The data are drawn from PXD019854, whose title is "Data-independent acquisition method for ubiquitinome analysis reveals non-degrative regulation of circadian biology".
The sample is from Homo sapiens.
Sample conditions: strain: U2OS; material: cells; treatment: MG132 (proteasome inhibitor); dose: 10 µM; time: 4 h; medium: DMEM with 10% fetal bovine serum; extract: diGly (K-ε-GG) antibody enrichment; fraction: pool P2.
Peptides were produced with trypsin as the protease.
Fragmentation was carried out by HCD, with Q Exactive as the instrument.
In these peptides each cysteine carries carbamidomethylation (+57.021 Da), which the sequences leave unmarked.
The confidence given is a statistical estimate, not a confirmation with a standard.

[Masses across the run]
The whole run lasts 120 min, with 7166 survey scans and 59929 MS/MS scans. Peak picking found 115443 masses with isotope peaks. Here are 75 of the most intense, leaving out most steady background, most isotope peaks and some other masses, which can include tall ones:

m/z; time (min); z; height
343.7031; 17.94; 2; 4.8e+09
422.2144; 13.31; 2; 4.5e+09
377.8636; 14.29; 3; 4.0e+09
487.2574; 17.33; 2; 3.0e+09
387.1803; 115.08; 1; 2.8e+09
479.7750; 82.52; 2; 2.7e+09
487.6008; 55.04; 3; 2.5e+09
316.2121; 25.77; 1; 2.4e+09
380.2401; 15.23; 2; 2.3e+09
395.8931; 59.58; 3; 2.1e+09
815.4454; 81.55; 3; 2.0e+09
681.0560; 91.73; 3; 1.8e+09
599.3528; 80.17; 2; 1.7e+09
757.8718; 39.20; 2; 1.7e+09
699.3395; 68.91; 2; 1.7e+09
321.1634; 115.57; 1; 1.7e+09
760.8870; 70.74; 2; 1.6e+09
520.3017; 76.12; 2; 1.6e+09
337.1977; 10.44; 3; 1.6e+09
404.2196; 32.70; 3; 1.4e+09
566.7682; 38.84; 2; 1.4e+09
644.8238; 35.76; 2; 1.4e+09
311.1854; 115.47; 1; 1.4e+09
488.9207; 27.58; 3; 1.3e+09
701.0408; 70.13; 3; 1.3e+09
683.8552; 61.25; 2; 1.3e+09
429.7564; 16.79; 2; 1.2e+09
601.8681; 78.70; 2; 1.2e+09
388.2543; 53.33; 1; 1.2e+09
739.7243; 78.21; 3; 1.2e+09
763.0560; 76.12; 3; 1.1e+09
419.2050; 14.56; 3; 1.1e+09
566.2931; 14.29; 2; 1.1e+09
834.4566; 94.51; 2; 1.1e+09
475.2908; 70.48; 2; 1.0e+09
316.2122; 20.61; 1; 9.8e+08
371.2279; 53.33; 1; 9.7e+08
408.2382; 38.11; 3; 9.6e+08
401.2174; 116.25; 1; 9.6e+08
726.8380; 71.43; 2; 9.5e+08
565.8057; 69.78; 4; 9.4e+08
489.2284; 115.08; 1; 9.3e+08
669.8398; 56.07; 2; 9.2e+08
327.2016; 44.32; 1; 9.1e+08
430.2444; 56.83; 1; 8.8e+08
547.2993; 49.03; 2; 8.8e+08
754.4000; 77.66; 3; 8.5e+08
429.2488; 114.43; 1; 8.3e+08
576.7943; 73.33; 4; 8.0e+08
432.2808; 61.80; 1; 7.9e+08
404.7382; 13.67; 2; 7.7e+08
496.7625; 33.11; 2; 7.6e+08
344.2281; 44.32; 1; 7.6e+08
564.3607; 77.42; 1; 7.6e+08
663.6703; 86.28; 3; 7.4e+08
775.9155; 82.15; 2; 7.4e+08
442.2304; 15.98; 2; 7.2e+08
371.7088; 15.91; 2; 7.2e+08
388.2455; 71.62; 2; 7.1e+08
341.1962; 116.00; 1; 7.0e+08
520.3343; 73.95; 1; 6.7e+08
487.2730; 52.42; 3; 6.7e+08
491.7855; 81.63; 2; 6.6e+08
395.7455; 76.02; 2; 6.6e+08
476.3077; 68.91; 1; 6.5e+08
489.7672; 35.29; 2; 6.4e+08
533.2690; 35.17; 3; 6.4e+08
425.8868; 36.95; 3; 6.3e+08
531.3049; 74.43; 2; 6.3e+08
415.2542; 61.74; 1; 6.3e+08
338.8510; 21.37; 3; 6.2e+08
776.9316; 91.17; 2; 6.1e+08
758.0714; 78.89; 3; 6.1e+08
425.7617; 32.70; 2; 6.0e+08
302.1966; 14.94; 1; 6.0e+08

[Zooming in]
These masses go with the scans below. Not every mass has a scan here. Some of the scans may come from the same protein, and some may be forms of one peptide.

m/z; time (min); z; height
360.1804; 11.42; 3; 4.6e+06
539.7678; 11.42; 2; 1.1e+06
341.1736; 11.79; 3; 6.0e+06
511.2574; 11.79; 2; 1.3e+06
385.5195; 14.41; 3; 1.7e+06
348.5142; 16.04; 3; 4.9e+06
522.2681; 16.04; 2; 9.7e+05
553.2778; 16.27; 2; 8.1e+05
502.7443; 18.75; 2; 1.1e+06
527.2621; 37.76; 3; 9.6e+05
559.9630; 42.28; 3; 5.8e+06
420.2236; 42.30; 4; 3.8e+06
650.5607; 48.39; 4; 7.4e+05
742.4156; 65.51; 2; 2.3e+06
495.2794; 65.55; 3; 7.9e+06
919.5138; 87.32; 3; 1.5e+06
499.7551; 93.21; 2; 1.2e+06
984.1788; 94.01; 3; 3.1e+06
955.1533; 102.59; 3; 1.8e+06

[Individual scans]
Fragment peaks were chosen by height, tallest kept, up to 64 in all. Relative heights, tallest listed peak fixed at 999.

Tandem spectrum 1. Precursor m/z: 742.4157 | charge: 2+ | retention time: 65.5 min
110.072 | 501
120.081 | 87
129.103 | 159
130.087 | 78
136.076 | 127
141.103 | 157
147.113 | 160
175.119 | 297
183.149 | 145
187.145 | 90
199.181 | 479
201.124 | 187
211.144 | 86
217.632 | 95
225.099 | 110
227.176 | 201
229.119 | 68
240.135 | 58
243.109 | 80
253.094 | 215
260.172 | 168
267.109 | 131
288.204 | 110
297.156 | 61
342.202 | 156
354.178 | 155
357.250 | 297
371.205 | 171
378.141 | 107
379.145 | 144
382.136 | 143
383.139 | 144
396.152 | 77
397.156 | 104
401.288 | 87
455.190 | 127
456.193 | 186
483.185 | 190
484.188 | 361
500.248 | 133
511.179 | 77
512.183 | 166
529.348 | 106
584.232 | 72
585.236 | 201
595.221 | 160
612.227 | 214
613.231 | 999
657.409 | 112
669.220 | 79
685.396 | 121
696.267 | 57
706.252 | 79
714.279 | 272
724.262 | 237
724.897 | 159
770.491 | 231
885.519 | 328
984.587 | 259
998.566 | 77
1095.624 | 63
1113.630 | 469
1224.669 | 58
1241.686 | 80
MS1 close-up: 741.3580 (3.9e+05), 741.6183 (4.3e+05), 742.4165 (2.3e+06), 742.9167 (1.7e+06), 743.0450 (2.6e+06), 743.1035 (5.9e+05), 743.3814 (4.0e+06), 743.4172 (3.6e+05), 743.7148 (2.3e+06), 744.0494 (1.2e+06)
Fragment matches: 175.119 [y(1)+], 288.204 [y(2)+], 401.288 [y(3)+], 529.348 [y(4)+], 657.409 [y(5)+], 770.491 [y(6)+], 885.519 [y(7)+], 984.587 [y(8)+], 1113.630 [y(9)+], 1241.686 [y(10)+], 371.205 [b(2)+], 500.248 [b(3)+], 1095.624 [y(9)-H2O+], 1224.669 [y(10)-NH3+], 354.178 [b(2)-NH3+]
Proposed sequence: K(gg)QEVDLQQLIR
Confidence: 99%
Alternatives: nothing close
Source protein: Gasdermin-E (GSDME, O60443)

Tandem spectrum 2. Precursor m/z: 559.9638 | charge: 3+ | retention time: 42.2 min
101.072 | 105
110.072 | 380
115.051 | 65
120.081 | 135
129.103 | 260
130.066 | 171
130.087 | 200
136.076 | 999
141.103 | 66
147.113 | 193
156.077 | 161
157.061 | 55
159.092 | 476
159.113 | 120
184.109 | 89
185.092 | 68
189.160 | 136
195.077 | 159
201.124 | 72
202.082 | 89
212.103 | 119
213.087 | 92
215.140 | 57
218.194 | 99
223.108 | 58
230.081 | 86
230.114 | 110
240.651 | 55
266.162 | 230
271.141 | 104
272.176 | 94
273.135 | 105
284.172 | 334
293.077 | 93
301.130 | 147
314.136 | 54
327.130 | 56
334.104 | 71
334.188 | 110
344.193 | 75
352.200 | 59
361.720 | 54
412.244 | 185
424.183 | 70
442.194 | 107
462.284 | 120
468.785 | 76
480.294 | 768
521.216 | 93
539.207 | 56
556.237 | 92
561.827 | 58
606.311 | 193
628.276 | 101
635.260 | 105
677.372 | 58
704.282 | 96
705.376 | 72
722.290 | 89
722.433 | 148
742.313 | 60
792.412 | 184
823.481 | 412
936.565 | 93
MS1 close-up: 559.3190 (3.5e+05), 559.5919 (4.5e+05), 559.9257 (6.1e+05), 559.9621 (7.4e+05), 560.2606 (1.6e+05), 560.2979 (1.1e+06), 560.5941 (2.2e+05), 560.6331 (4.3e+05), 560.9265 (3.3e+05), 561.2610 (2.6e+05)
Fragment matches: 147.113 [y(1)+], 284.172 [y(2)+], 480.294 [y(4)+], 240.651 [y(4)++], 722.433 [y(5)+], 361.720 [y(5)++], 823.481 [y(6)+], 412.244 [y(6)++], 936.565 [y(7)+], 468.785 [y(7)++], 561.827 [y(8)++], 212.103 [b(2)+], 327.130 [b(3)+], 556.237 [b(5)+], 742.313 [b(6)+], 129.103 [y(1)-H2O+], 130.087 [y(1)-NH3+], 266.162 [y(2)-H2O+], 462.284 [y(4)-H2O+], 195.077 [b(2)-NH3+], 539.207 [b(5)-NH3+], 184.109 [a(2)+], 185.092 [int(PD-CO)], 213.087 [int(PD)], 215.140 [int(IT)], 230.114 [int(TQ)], 314.136 [int(PDT)], 334.188 [int(PVH)], 344.193 [int(TK(gg))], 442.194 [int(PDTQ)], 628.276 [int(PDTQW)], 101.072 [immonium Q], 110.072 [immonium H], 159.092 [immonium W]
Proposed sequence: NPDTQWITK(gg)PVHK
Confidence: 99%
Alternatives: nothing close
Source protein: Large ribosomal subunit protein eL15 (RPL15, P61313)

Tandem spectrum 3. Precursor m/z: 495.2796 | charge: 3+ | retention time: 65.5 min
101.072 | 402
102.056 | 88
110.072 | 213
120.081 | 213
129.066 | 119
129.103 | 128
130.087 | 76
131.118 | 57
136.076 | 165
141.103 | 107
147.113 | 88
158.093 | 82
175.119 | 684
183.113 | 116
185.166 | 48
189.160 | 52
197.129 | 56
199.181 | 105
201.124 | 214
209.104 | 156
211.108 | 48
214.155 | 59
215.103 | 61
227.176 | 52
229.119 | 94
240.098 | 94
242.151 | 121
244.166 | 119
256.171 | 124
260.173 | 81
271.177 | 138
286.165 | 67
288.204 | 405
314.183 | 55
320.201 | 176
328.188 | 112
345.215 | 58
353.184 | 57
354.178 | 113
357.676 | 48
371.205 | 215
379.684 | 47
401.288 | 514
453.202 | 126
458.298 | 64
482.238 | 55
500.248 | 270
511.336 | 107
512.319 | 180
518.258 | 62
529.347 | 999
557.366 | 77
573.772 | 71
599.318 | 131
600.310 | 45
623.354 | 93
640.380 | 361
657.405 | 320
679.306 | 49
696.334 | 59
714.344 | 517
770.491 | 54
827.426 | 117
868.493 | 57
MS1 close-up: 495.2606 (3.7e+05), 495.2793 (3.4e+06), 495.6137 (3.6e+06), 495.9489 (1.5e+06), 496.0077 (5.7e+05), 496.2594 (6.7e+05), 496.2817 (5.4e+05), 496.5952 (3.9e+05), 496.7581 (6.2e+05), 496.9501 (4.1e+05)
The same neutral mass as scan 1, at another charge and at about the same time. The peaks in common include that scan's b(2)+, b(3)+, y(1)+, y(2)+, y(3)+, y(4)+, y(5)+ and y(6)+.
Fragment matches: 175.119 [y(1)+], 288.204 [y(2)+], 401.288 [y(3)+], 529.347 [y(4)+], 657.405 [y(5)+], 770.491 [y(6)+], 371.205 [b(2)+], 500.248 [b(3)+], 599.318 [b(4)+], 714.344 [b(5)+], 357.676 [b(5)++], 827.426 [b(6)+], 158.093 [y(1)-NH3+], 271.177 [y(2)-NH3+], 511.336 [y(4)-H2O+], 512.319 [y(4)-NH3+], 640.380 [y(5)-NH3+], 868.493 [y(7)-NH3+], 354.178 [b(2)-NH3+], 482.238 [b(3)-H2O+], 696.334 [b(5)-H2O+], 199.181 [int(LI-CO)], 201.124 [int(EV-CO)], 211.108 [int(EV-H2O)], 214.155 [int(LQ-CO)], 215.103 [int(VD)], 227.176 [int(LI)], 229.119 [int(EV)], 242.151 [int(LQ)], 328.188 [int(VDL)], 101.072 [immonium Q], 102.056 [immonium E]
Proposed sequence: K(gg)QEVDLQQLIR
Confidence: 99%
Alternatives: nothing close
Source protein: Gasdermin-E (GSDME, O60443)

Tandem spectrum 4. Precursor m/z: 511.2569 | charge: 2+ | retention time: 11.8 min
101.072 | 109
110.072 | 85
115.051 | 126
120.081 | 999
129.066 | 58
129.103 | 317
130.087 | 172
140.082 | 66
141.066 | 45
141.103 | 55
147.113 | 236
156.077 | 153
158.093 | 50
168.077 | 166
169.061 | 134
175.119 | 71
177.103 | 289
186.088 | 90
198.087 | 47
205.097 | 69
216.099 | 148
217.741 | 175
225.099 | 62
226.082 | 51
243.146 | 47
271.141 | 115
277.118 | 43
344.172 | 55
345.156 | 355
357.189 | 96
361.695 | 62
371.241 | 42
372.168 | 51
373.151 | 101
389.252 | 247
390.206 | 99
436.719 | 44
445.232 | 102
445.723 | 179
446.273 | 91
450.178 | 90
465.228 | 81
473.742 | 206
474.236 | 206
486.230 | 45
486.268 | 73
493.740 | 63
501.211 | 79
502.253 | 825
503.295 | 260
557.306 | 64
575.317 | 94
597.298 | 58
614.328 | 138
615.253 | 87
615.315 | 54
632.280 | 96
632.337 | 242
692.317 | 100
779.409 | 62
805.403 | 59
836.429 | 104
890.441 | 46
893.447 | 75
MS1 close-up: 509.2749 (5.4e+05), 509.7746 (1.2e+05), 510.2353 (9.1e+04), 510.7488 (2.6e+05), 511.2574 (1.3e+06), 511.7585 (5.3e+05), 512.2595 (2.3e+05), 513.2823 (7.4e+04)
Fragment matches: 147.113 [y(1)+], 389.252 [y(2)+], 503.295 [y(3)+], 632.337 [y(4)+], 779.409 [y(5)+], 390.206 [y(5)++], 836.429 [y(6)+], 893.447 [y(7)+], 186.088 [b(2)+], 129.103 [y(1)-H2O+], 130.087 [y(1)-NH3+], 371.241 [y(2)-H2O+], 486.268 [y(3)-NH3+], 614.328 [y(4)-H2O+], 615.315 [y(4)-NH3+], 168.077 [b(2)-H2O+], 169.061 [b(2)-NH3+], 225.099 [b(3)-H2O+], 226.082 [b(3)-NH3+], 372.168 [b(4)-H2O+], 373.151 [b(4)-NH3+], 501.211 [b(5)-H2O+], 615.253 [b(6)-H2O+], 101.072 [a(1)+], 158.093 [a(2)+], 502.253 [precursor-H2O++], 115.051 [int(GG)], 177.103 [int(GF-CO)], 205.097 [int(GF)], 277.118 [int(FE)], 357.189 [int(NK(gg))], 486.230 [int(ENK(gg))], 120.081 [immonium F]
Proposed sequence: QGGFENK(gg)K
Confidence: 99%
Alternatives: nothing close
Source protein: Gasdermin-E (GSDME, O60443)

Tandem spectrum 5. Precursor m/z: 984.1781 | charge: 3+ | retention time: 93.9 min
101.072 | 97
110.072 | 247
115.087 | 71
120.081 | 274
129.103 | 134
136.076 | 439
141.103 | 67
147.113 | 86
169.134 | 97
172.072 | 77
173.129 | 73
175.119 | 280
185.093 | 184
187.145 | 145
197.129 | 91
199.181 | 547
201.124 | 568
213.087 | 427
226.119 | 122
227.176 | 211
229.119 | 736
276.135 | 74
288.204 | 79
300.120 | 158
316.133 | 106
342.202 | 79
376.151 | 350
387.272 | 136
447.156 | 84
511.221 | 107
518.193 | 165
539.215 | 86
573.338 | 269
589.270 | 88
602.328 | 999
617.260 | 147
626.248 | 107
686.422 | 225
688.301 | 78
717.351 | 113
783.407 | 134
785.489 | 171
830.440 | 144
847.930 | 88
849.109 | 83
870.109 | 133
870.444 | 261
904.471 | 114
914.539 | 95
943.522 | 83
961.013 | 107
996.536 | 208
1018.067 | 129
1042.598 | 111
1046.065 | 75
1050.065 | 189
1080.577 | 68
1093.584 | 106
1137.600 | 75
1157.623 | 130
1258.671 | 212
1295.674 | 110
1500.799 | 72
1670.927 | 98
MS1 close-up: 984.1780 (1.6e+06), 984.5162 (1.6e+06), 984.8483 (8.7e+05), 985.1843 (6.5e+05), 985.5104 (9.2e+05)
Fragment matches: 175.119 [y(1)+], 387.272 [y(3)+], 573.338 [y(5)+], 686.422 [y(6)+], 785.489 [y(7)+], 914.539 [y(8)+], 1042.598 [y(9)+], 1157.623 [y(10)+], 1258.671 [y(11)+], 1500.799 [y(12)+], 1670.927 [y(14)+], 1050.065 [y(18)++], 1093.584 [y(19)++], 227.176 [b(2)+], 602.328 [b(5)+], 1018.067 [y(18)-CH4SO++], 199.181 [a(2)+], 316.133 [int(PAM(ox))], 342.202 [int(EVL)], 376.151 [int(PDY)], 511.221 [int(YYSP)], 539.215 [int(PDYY)], 626.248 [int(PDYYS)], 101.072 [immonium Q], 136.076 [immonium Y]
Proposed sequence: ILPDYYSPAM(ox)LGLK(gg)TDQEVLGELVR
Confidence: 99%
Alternatives: nothing close
Source protein: Growth hormone-regulated TBC protein 1 (GRTP1, Q5TC63)

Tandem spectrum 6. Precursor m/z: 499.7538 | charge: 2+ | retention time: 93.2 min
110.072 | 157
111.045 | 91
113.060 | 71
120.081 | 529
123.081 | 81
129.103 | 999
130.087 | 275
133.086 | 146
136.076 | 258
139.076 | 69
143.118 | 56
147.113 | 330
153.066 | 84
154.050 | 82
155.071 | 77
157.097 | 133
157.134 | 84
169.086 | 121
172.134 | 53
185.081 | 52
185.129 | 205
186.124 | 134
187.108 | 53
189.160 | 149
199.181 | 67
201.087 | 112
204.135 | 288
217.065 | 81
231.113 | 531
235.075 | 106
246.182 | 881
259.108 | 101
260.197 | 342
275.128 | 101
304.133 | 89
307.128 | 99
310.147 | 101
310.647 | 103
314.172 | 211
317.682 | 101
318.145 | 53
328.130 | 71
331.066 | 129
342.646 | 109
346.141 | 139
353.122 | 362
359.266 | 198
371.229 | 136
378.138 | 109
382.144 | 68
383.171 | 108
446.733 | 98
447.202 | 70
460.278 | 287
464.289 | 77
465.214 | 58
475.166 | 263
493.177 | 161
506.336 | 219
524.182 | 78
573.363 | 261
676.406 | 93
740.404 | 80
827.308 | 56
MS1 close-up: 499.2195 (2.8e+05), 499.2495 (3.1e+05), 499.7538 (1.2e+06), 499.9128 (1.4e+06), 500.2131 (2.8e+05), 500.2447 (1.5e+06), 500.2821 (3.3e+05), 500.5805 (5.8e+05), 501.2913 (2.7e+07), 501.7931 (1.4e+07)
Fragment matches: none made
Proposed sequence: no peptide assigned

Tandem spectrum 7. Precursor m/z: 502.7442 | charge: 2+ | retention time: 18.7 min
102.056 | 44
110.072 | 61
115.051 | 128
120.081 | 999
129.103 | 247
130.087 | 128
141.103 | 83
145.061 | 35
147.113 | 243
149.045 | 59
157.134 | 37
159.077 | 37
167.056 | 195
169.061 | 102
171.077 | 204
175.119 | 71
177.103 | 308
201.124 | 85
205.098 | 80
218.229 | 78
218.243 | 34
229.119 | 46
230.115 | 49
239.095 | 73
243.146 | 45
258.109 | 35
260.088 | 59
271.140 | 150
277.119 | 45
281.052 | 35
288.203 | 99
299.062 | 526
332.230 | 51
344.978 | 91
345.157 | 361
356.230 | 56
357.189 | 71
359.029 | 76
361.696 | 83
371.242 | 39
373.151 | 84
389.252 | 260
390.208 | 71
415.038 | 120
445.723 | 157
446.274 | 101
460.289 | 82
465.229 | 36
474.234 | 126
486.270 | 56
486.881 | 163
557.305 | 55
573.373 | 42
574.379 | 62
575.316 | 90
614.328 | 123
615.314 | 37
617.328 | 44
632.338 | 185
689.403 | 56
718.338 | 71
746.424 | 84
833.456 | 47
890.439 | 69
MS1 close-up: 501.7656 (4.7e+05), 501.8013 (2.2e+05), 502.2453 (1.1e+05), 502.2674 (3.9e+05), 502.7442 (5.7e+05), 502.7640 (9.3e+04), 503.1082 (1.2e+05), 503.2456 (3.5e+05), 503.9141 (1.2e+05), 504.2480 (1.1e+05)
Against scan 4, this peptide measures about 17.03 Da lighter. The peaks in common include that scan's y(1)+, y(2)+, y(4)+ and y(5)++. Moved by the same mass: scan 4's b(2)+ to 169.061.
Fragment matches: 147.113 [y(1)+], 389.252 [y(2)+], 632.338 [y(4)+], 390.208 [y(5)++], 169.061 [b(2)+], 373.151 [b(4)+], 129.103 [y(1)-H2O+], 130.087 [y(1)-NH3+], 371.242 [y(2)-H2O+], 486.270 [y(3)-NH3+], 614.328 [y(4)-H2O+], 615.314 [y(4)-NH3+], 345.157 [a(4)+], 102.056 [immonium E], 120.081 [immonium F]
Proposed sequence: (pyro)-QGGFENK(gg)K
Confidence: 99%
Alternatives: nothing close
Source protein: Gasdermin-E (GSDME, O60443)

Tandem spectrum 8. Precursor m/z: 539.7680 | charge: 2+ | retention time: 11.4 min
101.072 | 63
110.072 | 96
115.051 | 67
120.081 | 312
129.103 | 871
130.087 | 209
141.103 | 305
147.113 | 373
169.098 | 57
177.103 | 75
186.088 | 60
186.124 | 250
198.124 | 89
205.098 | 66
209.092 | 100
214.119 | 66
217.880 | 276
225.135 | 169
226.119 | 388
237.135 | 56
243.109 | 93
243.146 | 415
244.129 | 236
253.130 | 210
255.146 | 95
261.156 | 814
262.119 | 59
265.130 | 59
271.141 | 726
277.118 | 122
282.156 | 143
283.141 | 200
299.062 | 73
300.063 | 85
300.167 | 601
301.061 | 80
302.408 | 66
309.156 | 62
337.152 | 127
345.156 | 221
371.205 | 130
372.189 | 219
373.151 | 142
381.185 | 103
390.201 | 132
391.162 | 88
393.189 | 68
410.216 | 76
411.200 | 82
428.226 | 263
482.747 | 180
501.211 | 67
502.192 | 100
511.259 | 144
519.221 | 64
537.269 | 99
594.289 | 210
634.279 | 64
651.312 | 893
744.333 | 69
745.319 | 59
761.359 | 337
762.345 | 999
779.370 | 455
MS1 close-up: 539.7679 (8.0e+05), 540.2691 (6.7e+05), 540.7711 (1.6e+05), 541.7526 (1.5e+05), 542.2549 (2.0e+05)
Fragment matches: 147.113 [y(1)+], 261.156 [y(2)+], 390.201 [y(3)+], 537.269 [y(4)+], 594.289 [y(5)+], 651.312 [y(6)+], 779.370 [y(7)+], 511.259 [y(8)++], 300.167 [b(2)+], 428.226 [b(3)+], 129.103 [y(1)-H2O+], 130.087 [y(1)-NH3+], 243.146 [y(2)-H2O+], 244.129 [y(2)-NH3+], 372.189 [y(3)-H2O+], 634.279 [y(6)-NH3+], 761.359 [y(7)-H2O+], 762.345 [y(7)-NH3+], 381.185 [y(7)-H2O++], 282.156 [b(2)-H2O+], 283.141 [b(2)-NH3+], 410.216 [b(3)-H2O+], 411.200 [b(3)-NH3+], 115.051 [int(GG)], 177.103 [int(GF-CO)], 186.088 [int(QG)], 205.098 [int(GF)], 243.109 [int(QGG)], 262.119 [int(GGF)], 277.118 [int(FE)], 371.205 [int(K(gg)Q)], 373.151 [int(FEN-H2O)], 391.162 [int(FEN)], 101.072 [immonium Q], 120.081 [immonium F]
Proposed sequence: GK(gg)QGGFENK
Confidence: 99%
Alternatives: nothing close
Source protein: Gasdermin-E (GSDME, O60443)

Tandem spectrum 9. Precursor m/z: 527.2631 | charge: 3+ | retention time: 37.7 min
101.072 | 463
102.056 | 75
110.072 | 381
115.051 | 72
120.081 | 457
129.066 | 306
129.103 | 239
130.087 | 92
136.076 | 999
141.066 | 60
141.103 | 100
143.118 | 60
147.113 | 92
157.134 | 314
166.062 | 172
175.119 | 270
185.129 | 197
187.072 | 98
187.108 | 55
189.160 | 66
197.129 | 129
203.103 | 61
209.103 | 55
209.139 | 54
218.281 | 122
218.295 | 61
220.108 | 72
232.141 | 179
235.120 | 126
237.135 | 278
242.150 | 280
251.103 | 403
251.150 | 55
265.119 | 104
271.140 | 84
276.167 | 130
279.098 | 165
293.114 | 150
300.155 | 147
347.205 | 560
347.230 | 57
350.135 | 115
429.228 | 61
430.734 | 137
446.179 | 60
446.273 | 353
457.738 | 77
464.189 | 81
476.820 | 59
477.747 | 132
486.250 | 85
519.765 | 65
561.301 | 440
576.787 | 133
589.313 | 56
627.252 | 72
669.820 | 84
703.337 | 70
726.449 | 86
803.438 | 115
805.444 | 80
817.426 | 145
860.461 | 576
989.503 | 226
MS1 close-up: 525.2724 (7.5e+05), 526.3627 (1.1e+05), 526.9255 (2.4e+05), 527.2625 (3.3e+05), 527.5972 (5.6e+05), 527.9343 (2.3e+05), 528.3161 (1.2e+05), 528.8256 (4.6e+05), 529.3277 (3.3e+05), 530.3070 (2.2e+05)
Fragment matches: 175.119 [y(1)+], 276.167 [y(2)+], 347.205 [y(3)+], 446.273 [y(4)+], 561.301 [y(5)+], 803.438 [y(6)+], 860.461 [y(7)+], 430.734 [y(7)++], 989.503 [y(8)+], 576.787 [y(9)++], 669.820 [y(11)++], 129.066 [b(2)+], 242.150 [b(3)+], 703.337 [b(13)++], 486.250 [y(8)-H2O++], 101.072 [a(2)+], 157.134 [int(AL-CO)], 185.129 [int(AL)], 187.072 [int(AD)], 251.103 [int(DY-CO)], 265.119 [int(YE-CO)], 279.098 [int(DY)], 293.114 [int(YE)], 300.155 [int(LAD)], 350.135 [int(ADY)], 102.056 [immonium E], 136.076 [immonium Y]
Proposed sequence: GALADYEGK(gg)DVATR
Confidence: 99%
Alternatives: nothing close
Source protein: Zinc finger protein 185 (ZNF185, O15231)

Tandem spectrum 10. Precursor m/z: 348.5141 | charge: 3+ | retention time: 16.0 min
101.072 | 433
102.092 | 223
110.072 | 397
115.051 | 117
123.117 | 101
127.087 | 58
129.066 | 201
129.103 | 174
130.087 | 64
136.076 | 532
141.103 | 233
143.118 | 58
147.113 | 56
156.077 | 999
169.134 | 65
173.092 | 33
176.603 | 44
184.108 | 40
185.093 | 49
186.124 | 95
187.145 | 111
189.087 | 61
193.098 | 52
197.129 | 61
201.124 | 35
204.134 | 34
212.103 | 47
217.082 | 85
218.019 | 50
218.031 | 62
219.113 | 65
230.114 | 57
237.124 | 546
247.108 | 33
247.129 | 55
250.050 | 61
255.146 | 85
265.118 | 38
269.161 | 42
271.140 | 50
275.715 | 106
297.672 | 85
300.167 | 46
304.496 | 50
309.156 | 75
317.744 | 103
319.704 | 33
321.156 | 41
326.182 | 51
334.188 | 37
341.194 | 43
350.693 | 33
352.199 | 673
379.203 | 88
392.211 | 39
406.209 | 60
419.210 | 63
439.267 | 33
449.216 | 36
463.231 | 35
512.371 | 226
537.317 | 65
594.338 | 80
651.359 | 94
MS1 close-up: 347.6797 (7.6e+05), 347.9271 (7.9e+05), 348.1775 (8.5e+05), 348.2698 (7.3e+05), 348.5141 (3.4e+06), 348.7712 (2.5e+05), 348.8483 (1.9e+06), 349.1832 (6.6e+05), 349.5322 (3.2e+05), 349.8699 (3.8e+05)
Fragment matches: 156.077 [y(1)+], 255.146 [y(2)+], 352.199 [y(3)+], 176.603 [y(3)++], 594.338 [y(4)+], 297.672 [y(4)++], 651.359 [y(5)+], 326.182 [y(5)++], 129.066 [b(2)+], 230.114 [b(3)+], 334.188 [y(3)-H2O+], 212.103 [b(3)-H2O+], 101.072 [a(2)+], 169.134 [int(PV-CO)], 173.092 [int(AT)], 197.129 [int(PV)], 237.124 [int(TY-CO)], 247.108 [int(TY-H2O)], 265.118 [int(TY)], 300.167 [int(GK(gg))], 439.267 [int(K(gg)PV)], 463.231 [int(YGK(gg))], 110.072 [immonium H], 136.076 [immonium Y]
Proposed sequence: GATYGK(gg)PVH
Confidence: 99%
Alternatives: nothing close
Source protein: Large ribosomal subunit protein eL15 (RPL15, P61313)

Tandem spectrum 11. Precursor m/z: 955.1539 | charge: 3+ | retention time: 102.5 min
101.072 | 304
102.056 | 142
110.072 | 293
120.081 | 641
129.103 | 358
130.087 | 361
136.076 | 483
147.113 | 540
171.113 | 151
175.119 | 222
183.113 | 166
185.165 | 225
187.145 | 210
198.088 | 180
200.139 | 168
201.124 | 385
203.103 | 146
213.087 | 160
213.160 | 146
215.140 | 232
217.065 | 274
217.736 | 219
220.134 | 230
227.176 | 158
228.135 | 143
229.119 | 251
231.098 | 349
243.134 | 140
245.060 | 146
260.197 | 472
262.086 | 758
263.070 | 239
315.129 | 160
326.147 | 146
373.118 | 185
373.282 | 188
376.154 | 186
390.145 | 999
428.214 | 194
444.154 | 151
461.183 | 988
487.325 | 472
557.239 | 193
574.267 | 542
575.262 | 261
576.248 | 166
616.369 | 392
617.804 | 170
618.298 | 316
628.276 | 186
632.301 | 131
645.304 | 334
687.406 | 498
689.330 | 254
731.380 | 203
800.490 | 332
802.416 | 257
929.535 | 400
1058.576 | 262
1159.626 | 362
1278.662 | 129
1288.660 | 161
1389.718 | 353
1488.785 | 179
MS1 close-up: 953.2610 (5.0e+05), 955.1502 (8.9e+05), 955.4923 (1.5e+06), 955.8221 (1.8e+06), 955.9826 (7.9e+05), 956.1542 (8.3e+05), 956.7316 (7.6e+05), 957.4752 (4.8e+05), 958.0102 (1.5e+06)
Fragment matches: 147.113 [y(1)+], 260.197 [y(2)+], 373.282 [y(3)+], 187.145 [y(3)++], 487.325 [y(4)+], 616.369 [y(5)+], 687.406 [y(6)+], 800.490 [y(7)+], 929.535 [y(8)+], 1058.576 [y(9)+], 1159.626 [y(10)+], 1288.660 [y(11)+], 1389.718 [y(12)+], 1488.785 [y(13)+], 262.086 [b(2)+], 390.145 [b(3)+], 461.183 [b(4)+], 574.267 [b(5)+], 645.304 [b(6)+], 575.262 [b(9)++], 129.103 [y(1)-H2O+], 130.087 [y(1)-NH3+], 198.088 [b(2)-CH4SO+], 245.060 [b(2)-NH3+], 326.147 [b(3)-CH4SO+], 373.118 [b(3)-NH3+], 444.154 [b(4)-NH3+], 557.239 [b(5)-NH3+], 628.276 [b(6)-NH3+], 183.113 [int(VT-H2O)], 185.165 [int(LV-CO)], 200.139 [int(NI-CO)], 201.124 [int(VT)], 203.103 [int(TE-CO)], 213.087 [int(TE-H2O)], 213.160 [int(LV)], 215.140 [int(EL-CO)], 227.176 [int(IL)], 228.135 [int(NI)], 229.119 [int(DI)], 231.098 [int(TE)], 243.134 [int(EL)], 263.070 [int(M(ox)D)], 315.129 [int(AEN)], 376.154 [int(M(ox)DI)], 428.214 [int(LAEN)], 576.248 [int(AK(gg)M(ox)D)], 618.298 [int(K(gg)M(ox)DI)], 101.072 [immonium Q], 102.056 [immonium E]
Proposed sequence: M(ox)NQALAK(gg)M(ox)DILVTETEELAENILK
Confidence: 99%
Alternatives: nothing close
Source protein: HAUS augmin-like complex subunit 2 (HAUS2, Q9NVX0)

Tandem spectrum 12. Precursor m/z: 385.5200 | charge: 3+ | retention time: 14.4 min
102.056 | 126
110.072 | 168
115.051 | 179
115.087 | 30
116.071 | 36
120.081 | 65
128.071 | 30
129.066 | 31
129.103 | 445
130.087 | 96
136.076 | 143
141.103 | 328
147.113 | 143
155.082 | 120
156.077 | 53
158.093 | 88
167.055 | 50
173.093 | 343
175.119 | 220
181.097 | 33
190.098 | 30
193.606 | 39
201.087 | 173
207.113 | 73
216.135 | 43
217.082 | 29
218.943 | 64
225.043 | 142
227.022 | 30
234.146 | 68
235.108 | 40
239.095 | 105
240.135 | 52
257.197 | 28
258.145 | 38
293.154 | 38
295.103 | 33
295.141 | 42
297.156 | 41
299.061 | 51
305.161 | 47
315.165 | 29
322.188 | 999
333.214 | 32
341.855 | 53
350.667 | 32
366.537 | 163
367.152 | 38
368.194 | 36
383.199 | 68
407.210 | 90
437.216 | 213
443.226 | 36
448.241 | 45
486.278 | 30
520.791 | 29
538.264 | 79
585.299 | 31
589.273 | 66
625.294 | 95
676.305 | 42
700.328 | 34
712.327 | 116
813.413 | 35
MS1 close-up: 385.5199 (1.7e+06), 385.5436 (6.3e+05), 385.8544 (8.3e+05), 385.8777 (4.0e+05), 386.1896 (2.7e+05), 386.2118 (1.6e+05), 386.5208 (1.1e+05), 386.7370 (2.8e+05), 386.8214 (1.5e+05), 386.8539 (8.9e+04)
Fragment matches: 175.119 [y(1)+], 322.188 [y(2)+], 437.216 [y(3)+], 538.264 [y(4)+], 625.294 [y(5)+], 712.327 [y(6)+], 201.087 [b(2)+], 443.226 [b(3)+], 158.093 [y(1)-NH3+], 305.161 [y(2)-NH3+], 700.328 [b(6)-H2O+], 350.667 [b(6)-H2O++], 173.093 [a(2)+], 217.082 [int(TD)], 102.056 [immonium E], 120.081 [immonium F]
Proposed sequence: AEK(gg)SSTDFR
Confidence: 99%
Alternatives: nothing close
Source protein: DNA repair protein REV1 (REV1, Q9UBZ9)

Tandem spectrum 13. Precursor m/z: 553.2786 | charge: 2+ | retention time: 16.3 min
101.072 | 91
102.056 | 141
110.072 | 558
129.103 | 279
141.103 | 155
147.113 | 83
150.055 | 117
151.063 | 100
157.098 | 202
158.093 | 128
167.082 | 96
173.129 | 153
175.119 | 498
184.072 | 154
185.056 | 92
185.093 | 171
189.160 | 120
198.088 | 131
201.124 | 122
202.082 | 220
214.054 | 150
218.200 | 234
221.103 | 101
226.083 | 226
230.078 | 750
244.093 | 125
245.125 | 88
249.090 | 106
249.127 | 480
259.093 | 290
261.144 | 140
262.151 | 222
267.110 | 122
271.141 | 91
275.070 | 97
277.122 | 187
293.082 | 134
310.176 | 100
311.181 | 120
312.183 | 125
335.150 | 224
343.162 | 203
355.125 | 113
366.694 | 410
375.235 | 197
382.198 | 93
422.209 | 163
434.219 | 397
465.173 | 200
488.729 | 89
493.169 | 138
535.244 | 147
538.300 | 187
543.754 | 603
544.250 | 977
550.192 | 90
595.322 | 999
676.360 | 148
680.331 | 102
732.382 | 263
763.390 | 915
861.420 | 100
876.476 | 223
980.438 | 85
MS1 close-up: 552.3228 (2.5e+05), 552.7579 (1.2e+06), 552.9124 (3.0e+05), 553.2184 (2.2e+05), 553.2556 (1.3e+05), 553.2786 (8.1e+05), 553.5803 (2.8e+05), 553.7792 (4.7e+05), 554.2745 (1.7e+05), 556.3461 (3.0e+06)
Fragment matches: 175.119 [y(1)+], 335.150 [y(2)+], 434.219 [y(3)+], 676.360 [y(4)+], 763.390 [y(5)+], 382.198 [y(5)++], 876.476 [y(6)+], 230.078 [b(2)+], 343.162 [b(3)+], 158.093 [y(1)-NH3+], 202.082 [a(2)+]
Proposed sequence: NDISK(gg)VCR
Confidence: 90%
Alternatives: nothing close
Source protein: Reversion-inducing cysteine-rich protein with Kazal motifs (RECK, O95980)
Likely co-fragmented peptide: QDEHGYISR, charge 2, m/z 552.76; its peaks: 244.093 [b(2)+], 262.151 [y(2)+], 375.235 [y(3)+], 538.300 [y(4)+], 595.322 [y(5)+], 732.382 [y(6)+], 861.420 [y(7)+]

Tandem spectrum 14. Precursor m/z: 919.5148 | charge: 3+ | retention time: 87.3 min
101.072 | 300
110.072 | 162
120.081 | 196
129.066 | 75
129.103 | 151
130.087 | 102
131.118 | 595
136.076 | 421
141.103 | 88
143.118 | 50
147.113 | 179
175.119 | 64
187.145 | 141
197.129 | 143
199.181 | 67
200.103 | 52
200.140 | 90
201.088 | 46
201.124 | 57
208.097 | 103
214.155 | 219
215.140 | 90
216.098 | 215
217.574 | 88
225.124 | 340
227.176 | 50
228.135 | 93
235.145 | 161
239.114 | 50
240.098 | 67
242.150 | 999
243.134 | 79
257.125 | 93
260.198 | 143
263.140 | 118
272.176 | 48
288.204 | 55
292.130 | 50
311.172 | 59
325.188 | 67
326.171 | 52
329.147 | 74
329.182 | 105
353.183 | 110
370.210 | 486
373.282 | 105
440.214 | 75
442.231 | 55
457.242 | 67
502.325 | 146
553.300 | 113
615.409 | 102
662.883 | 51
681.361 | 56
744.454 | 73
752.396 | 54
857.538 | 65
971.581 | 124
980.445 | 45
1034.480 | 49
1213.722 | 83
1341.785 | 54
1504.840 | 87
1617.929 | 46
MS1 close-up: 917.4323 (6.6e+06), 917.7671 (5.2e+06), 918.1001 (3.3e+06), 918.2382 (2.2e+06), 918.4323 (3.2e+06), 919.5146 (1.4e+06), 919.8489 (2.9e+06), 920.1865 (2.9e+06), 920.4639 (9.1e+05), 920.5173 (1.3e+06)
Fragment matches: 147.113 [y(1)+], 260.198 [y(2)+], 373.282 [y(3)+], 187.145 [y(3)++], 502.325 [y(4)+], 615.409 [y(5)+], 744.454 [y(6)+], 857.538 [y(7)+], 971.581 [y(8)+], 1213.722 [y(9)+], 1341.785 [y(10)+], 1504.840 [y(11)+], 1617.929 [y(12)+], 242.150 [b(2)+], 370.210 [b(3)+], 129.103 [y(1)-H2O+], 130.087 [y(1)-NH3+], 662.883 [y(10)-NH3++], 225.124 [b(2)-NH3+], 353.183 [b(3)-NH3+], 681.361 [b(6)-NH3+], 214.155 [a(2)+], 197.129 [int(IT-H2O)], 199.181 [int(LL-CO)], 200.103 [int(QA)], 200.140 [int(NI-CO)], 201.088 [int(AE)], 215.140 [int(IT)], 216.098 [int(TN)], 227.176 [int(LL)], 228.135 [int(NI)], 243.134 [int(EI)], 257.125 [int(QQ)], 292.130 [int(YQ)], 311.172 [int(ITN-H2O)], 329.147 [int(QAE)], 329.182 [int(ITN)], 442.231 [int(IQAE)], 457.242 [int(QITN)], 101.072 [immonium Q], 136.076 [immonium Y]
Proposed sequence: LQQITNIQAEIYQK(gg)NLEIELLK
Confidence: 99%
Alternatives: nothing close
Source protein: HAUS augmin-like complex subunit 2 (HAUS2, Q9NVX0)

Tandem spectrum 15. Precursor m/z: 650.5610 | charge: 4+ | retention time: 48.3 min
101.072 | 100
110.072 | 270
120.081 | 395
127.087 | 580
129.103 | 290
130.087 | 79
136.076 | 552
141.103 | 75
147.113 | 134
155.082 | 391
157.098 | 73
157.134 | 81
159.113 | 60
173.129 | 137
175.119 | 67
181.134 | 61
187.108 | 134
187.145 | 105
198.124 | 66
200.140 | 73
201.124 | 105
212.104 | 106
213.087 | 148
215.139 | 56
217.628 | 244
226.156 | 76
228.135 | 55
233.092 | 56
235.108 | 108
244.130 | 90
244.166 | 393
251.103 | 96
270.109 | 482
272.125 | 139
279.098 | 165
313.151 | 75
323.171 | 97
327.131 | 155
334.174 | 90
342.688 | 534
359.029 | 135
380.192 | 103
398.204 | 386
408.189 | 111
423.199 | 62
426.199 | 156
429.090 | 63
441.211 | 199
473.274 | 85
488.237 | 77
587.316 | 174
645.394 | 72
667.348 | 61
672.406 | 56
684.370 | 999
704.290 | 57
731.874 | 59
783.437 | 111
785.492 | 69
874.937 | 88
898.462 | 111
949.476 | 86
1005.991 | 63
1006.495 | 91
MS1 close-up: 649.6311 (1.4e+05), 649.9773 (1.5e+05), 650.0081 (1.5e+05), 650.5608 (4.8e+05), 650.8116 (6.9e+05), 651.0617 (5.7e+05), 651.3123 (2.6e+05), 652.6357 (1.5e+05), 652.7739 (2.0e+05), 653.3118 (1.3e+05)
Fragment matches: 147.113 [y(1)+], 244.166 [y(2)+], 473.274 [y(4)+], 587.316 [y(5)+], 684.370 [y(6)+], 342.688 [y(6)++], 783.437 [y(7)+], 898.462 [y(8)+], 731.874 [y(12)++], 874.937 [y(15)++], 1005.991 [y(17)++], 155.082 [b(2)+], 270.109 [b(3)+], 327.131 [b(4)+], 426.199 [b(5)+], 704.290 [b(7)+], 129.103 [y(1)-H2O+], 130.087 [y(1)-NH3+], 226.156 [y(2)-H2O+], 228.135 [y(4)-H2O++], 667.348 [y(6)-NH3+], 334.174 [y(6)-NH3++], 408.189 [b(5)-H2O+], 127.087 [a(2)+], 398.204 [a(5)+], 157.098 [int(GV)], 212.104 [int(PN)], 213.087 [int(PN(deam))], 235.108 [int(FS)], 251.103 [int(YD-CO)], 272.125 [int(N(deam)GV)], 279.098 [int(YD)], 313.151 [int(PNT)], 441.211 [int(PNTQ)], 101.072 [immonium Q], 110.072 [immonium H], 120.081 [immonium F], 136.076 [immonium Y], 1006.495 [y(17)++ iso1]
Proposed sequence: GPN(deam)GVYDFSQAHNAK(gg)DVPNTQPK
Confidence: 90%
Alternatives: nothing close
Source protein: Melanoma-associated antigen D1 (MAGED1, Q9Y5V3)

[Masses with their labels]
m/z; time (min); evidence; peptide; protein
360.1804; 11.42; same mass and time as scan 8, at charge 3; GK(gg)QGGFENK; GSDME
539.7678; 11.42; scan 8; GK(gg)QGGFENK; GSDME
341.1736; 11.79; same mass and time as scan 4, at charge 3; QGGFENK(gg)K; GSDME
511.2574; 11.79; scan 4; QGGFENK(gg)K; GSDME
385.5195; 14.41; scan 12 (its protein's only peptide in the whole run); AEK(gg)SSTDFR; REV1 (rests on one peptide)
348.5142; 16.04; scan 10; GATYGK(gg)PVH; RPL15
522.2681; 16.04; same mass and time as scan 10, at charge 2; GATYGK(gg)PVH; RPL15
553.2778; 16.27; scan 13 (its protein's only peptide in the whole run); NDISK(gg)VCR; RECK (rests on one peptide)
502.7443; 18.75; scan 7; (pyro)-QGGFENK(gg)K; GSDME
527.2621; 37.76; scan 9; GALADYEGK(gg)DVATR; ZNF185
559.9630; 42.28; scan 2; NPDTQWITK(gg)PVHK; RPL15
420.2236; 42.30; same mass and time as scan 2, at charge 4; NPDTQWITK(gg)PVHK; RPL15
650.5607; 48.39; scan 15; GPN(deam)GVYDFSQAHNAK(gg)DVPNTQPK; MAGED1
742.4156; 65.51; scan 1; K(gg)QEVDLQQLIR; GSDME
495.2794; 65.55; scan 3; K(gg)QEVDLQQLIR; GSDME
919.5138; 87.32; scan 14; LQQITNIQAEIYQK(gg)NLEIELLK; HAUS2
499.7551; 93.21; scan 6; unknown; -
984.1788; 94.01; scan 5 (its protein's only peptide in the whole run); ILPDYYSPAM(ox)LGLK(gg)TDQEVLGELVR; GRTP1 (rests on one peptide)
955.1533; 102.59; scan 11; M(ox)NQALAK(gg)M(ox)DILVTETEELAENILK; HAUS2

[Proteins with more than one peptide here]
- Scans 1, 3, 4, 7 and 8: 3 peptides of Gasdermin-E (GSDME, O60443). These scans cover residues 120-130 and 239-248 of its 496 residues.
- Scans 2 and 10: 2 peptides of Large ribosomal subunit protein eL15 (RPL15, P61313). These scans cover residues 78-86 and 145-157 of its 204 residues.
- Scans 11 and 14: 2 peptides of HAUS augmin-like complex subunit 2 (HAUS2, Q9NVX0). These scans cover residues 50-71 and 166-189 of its 235 residues.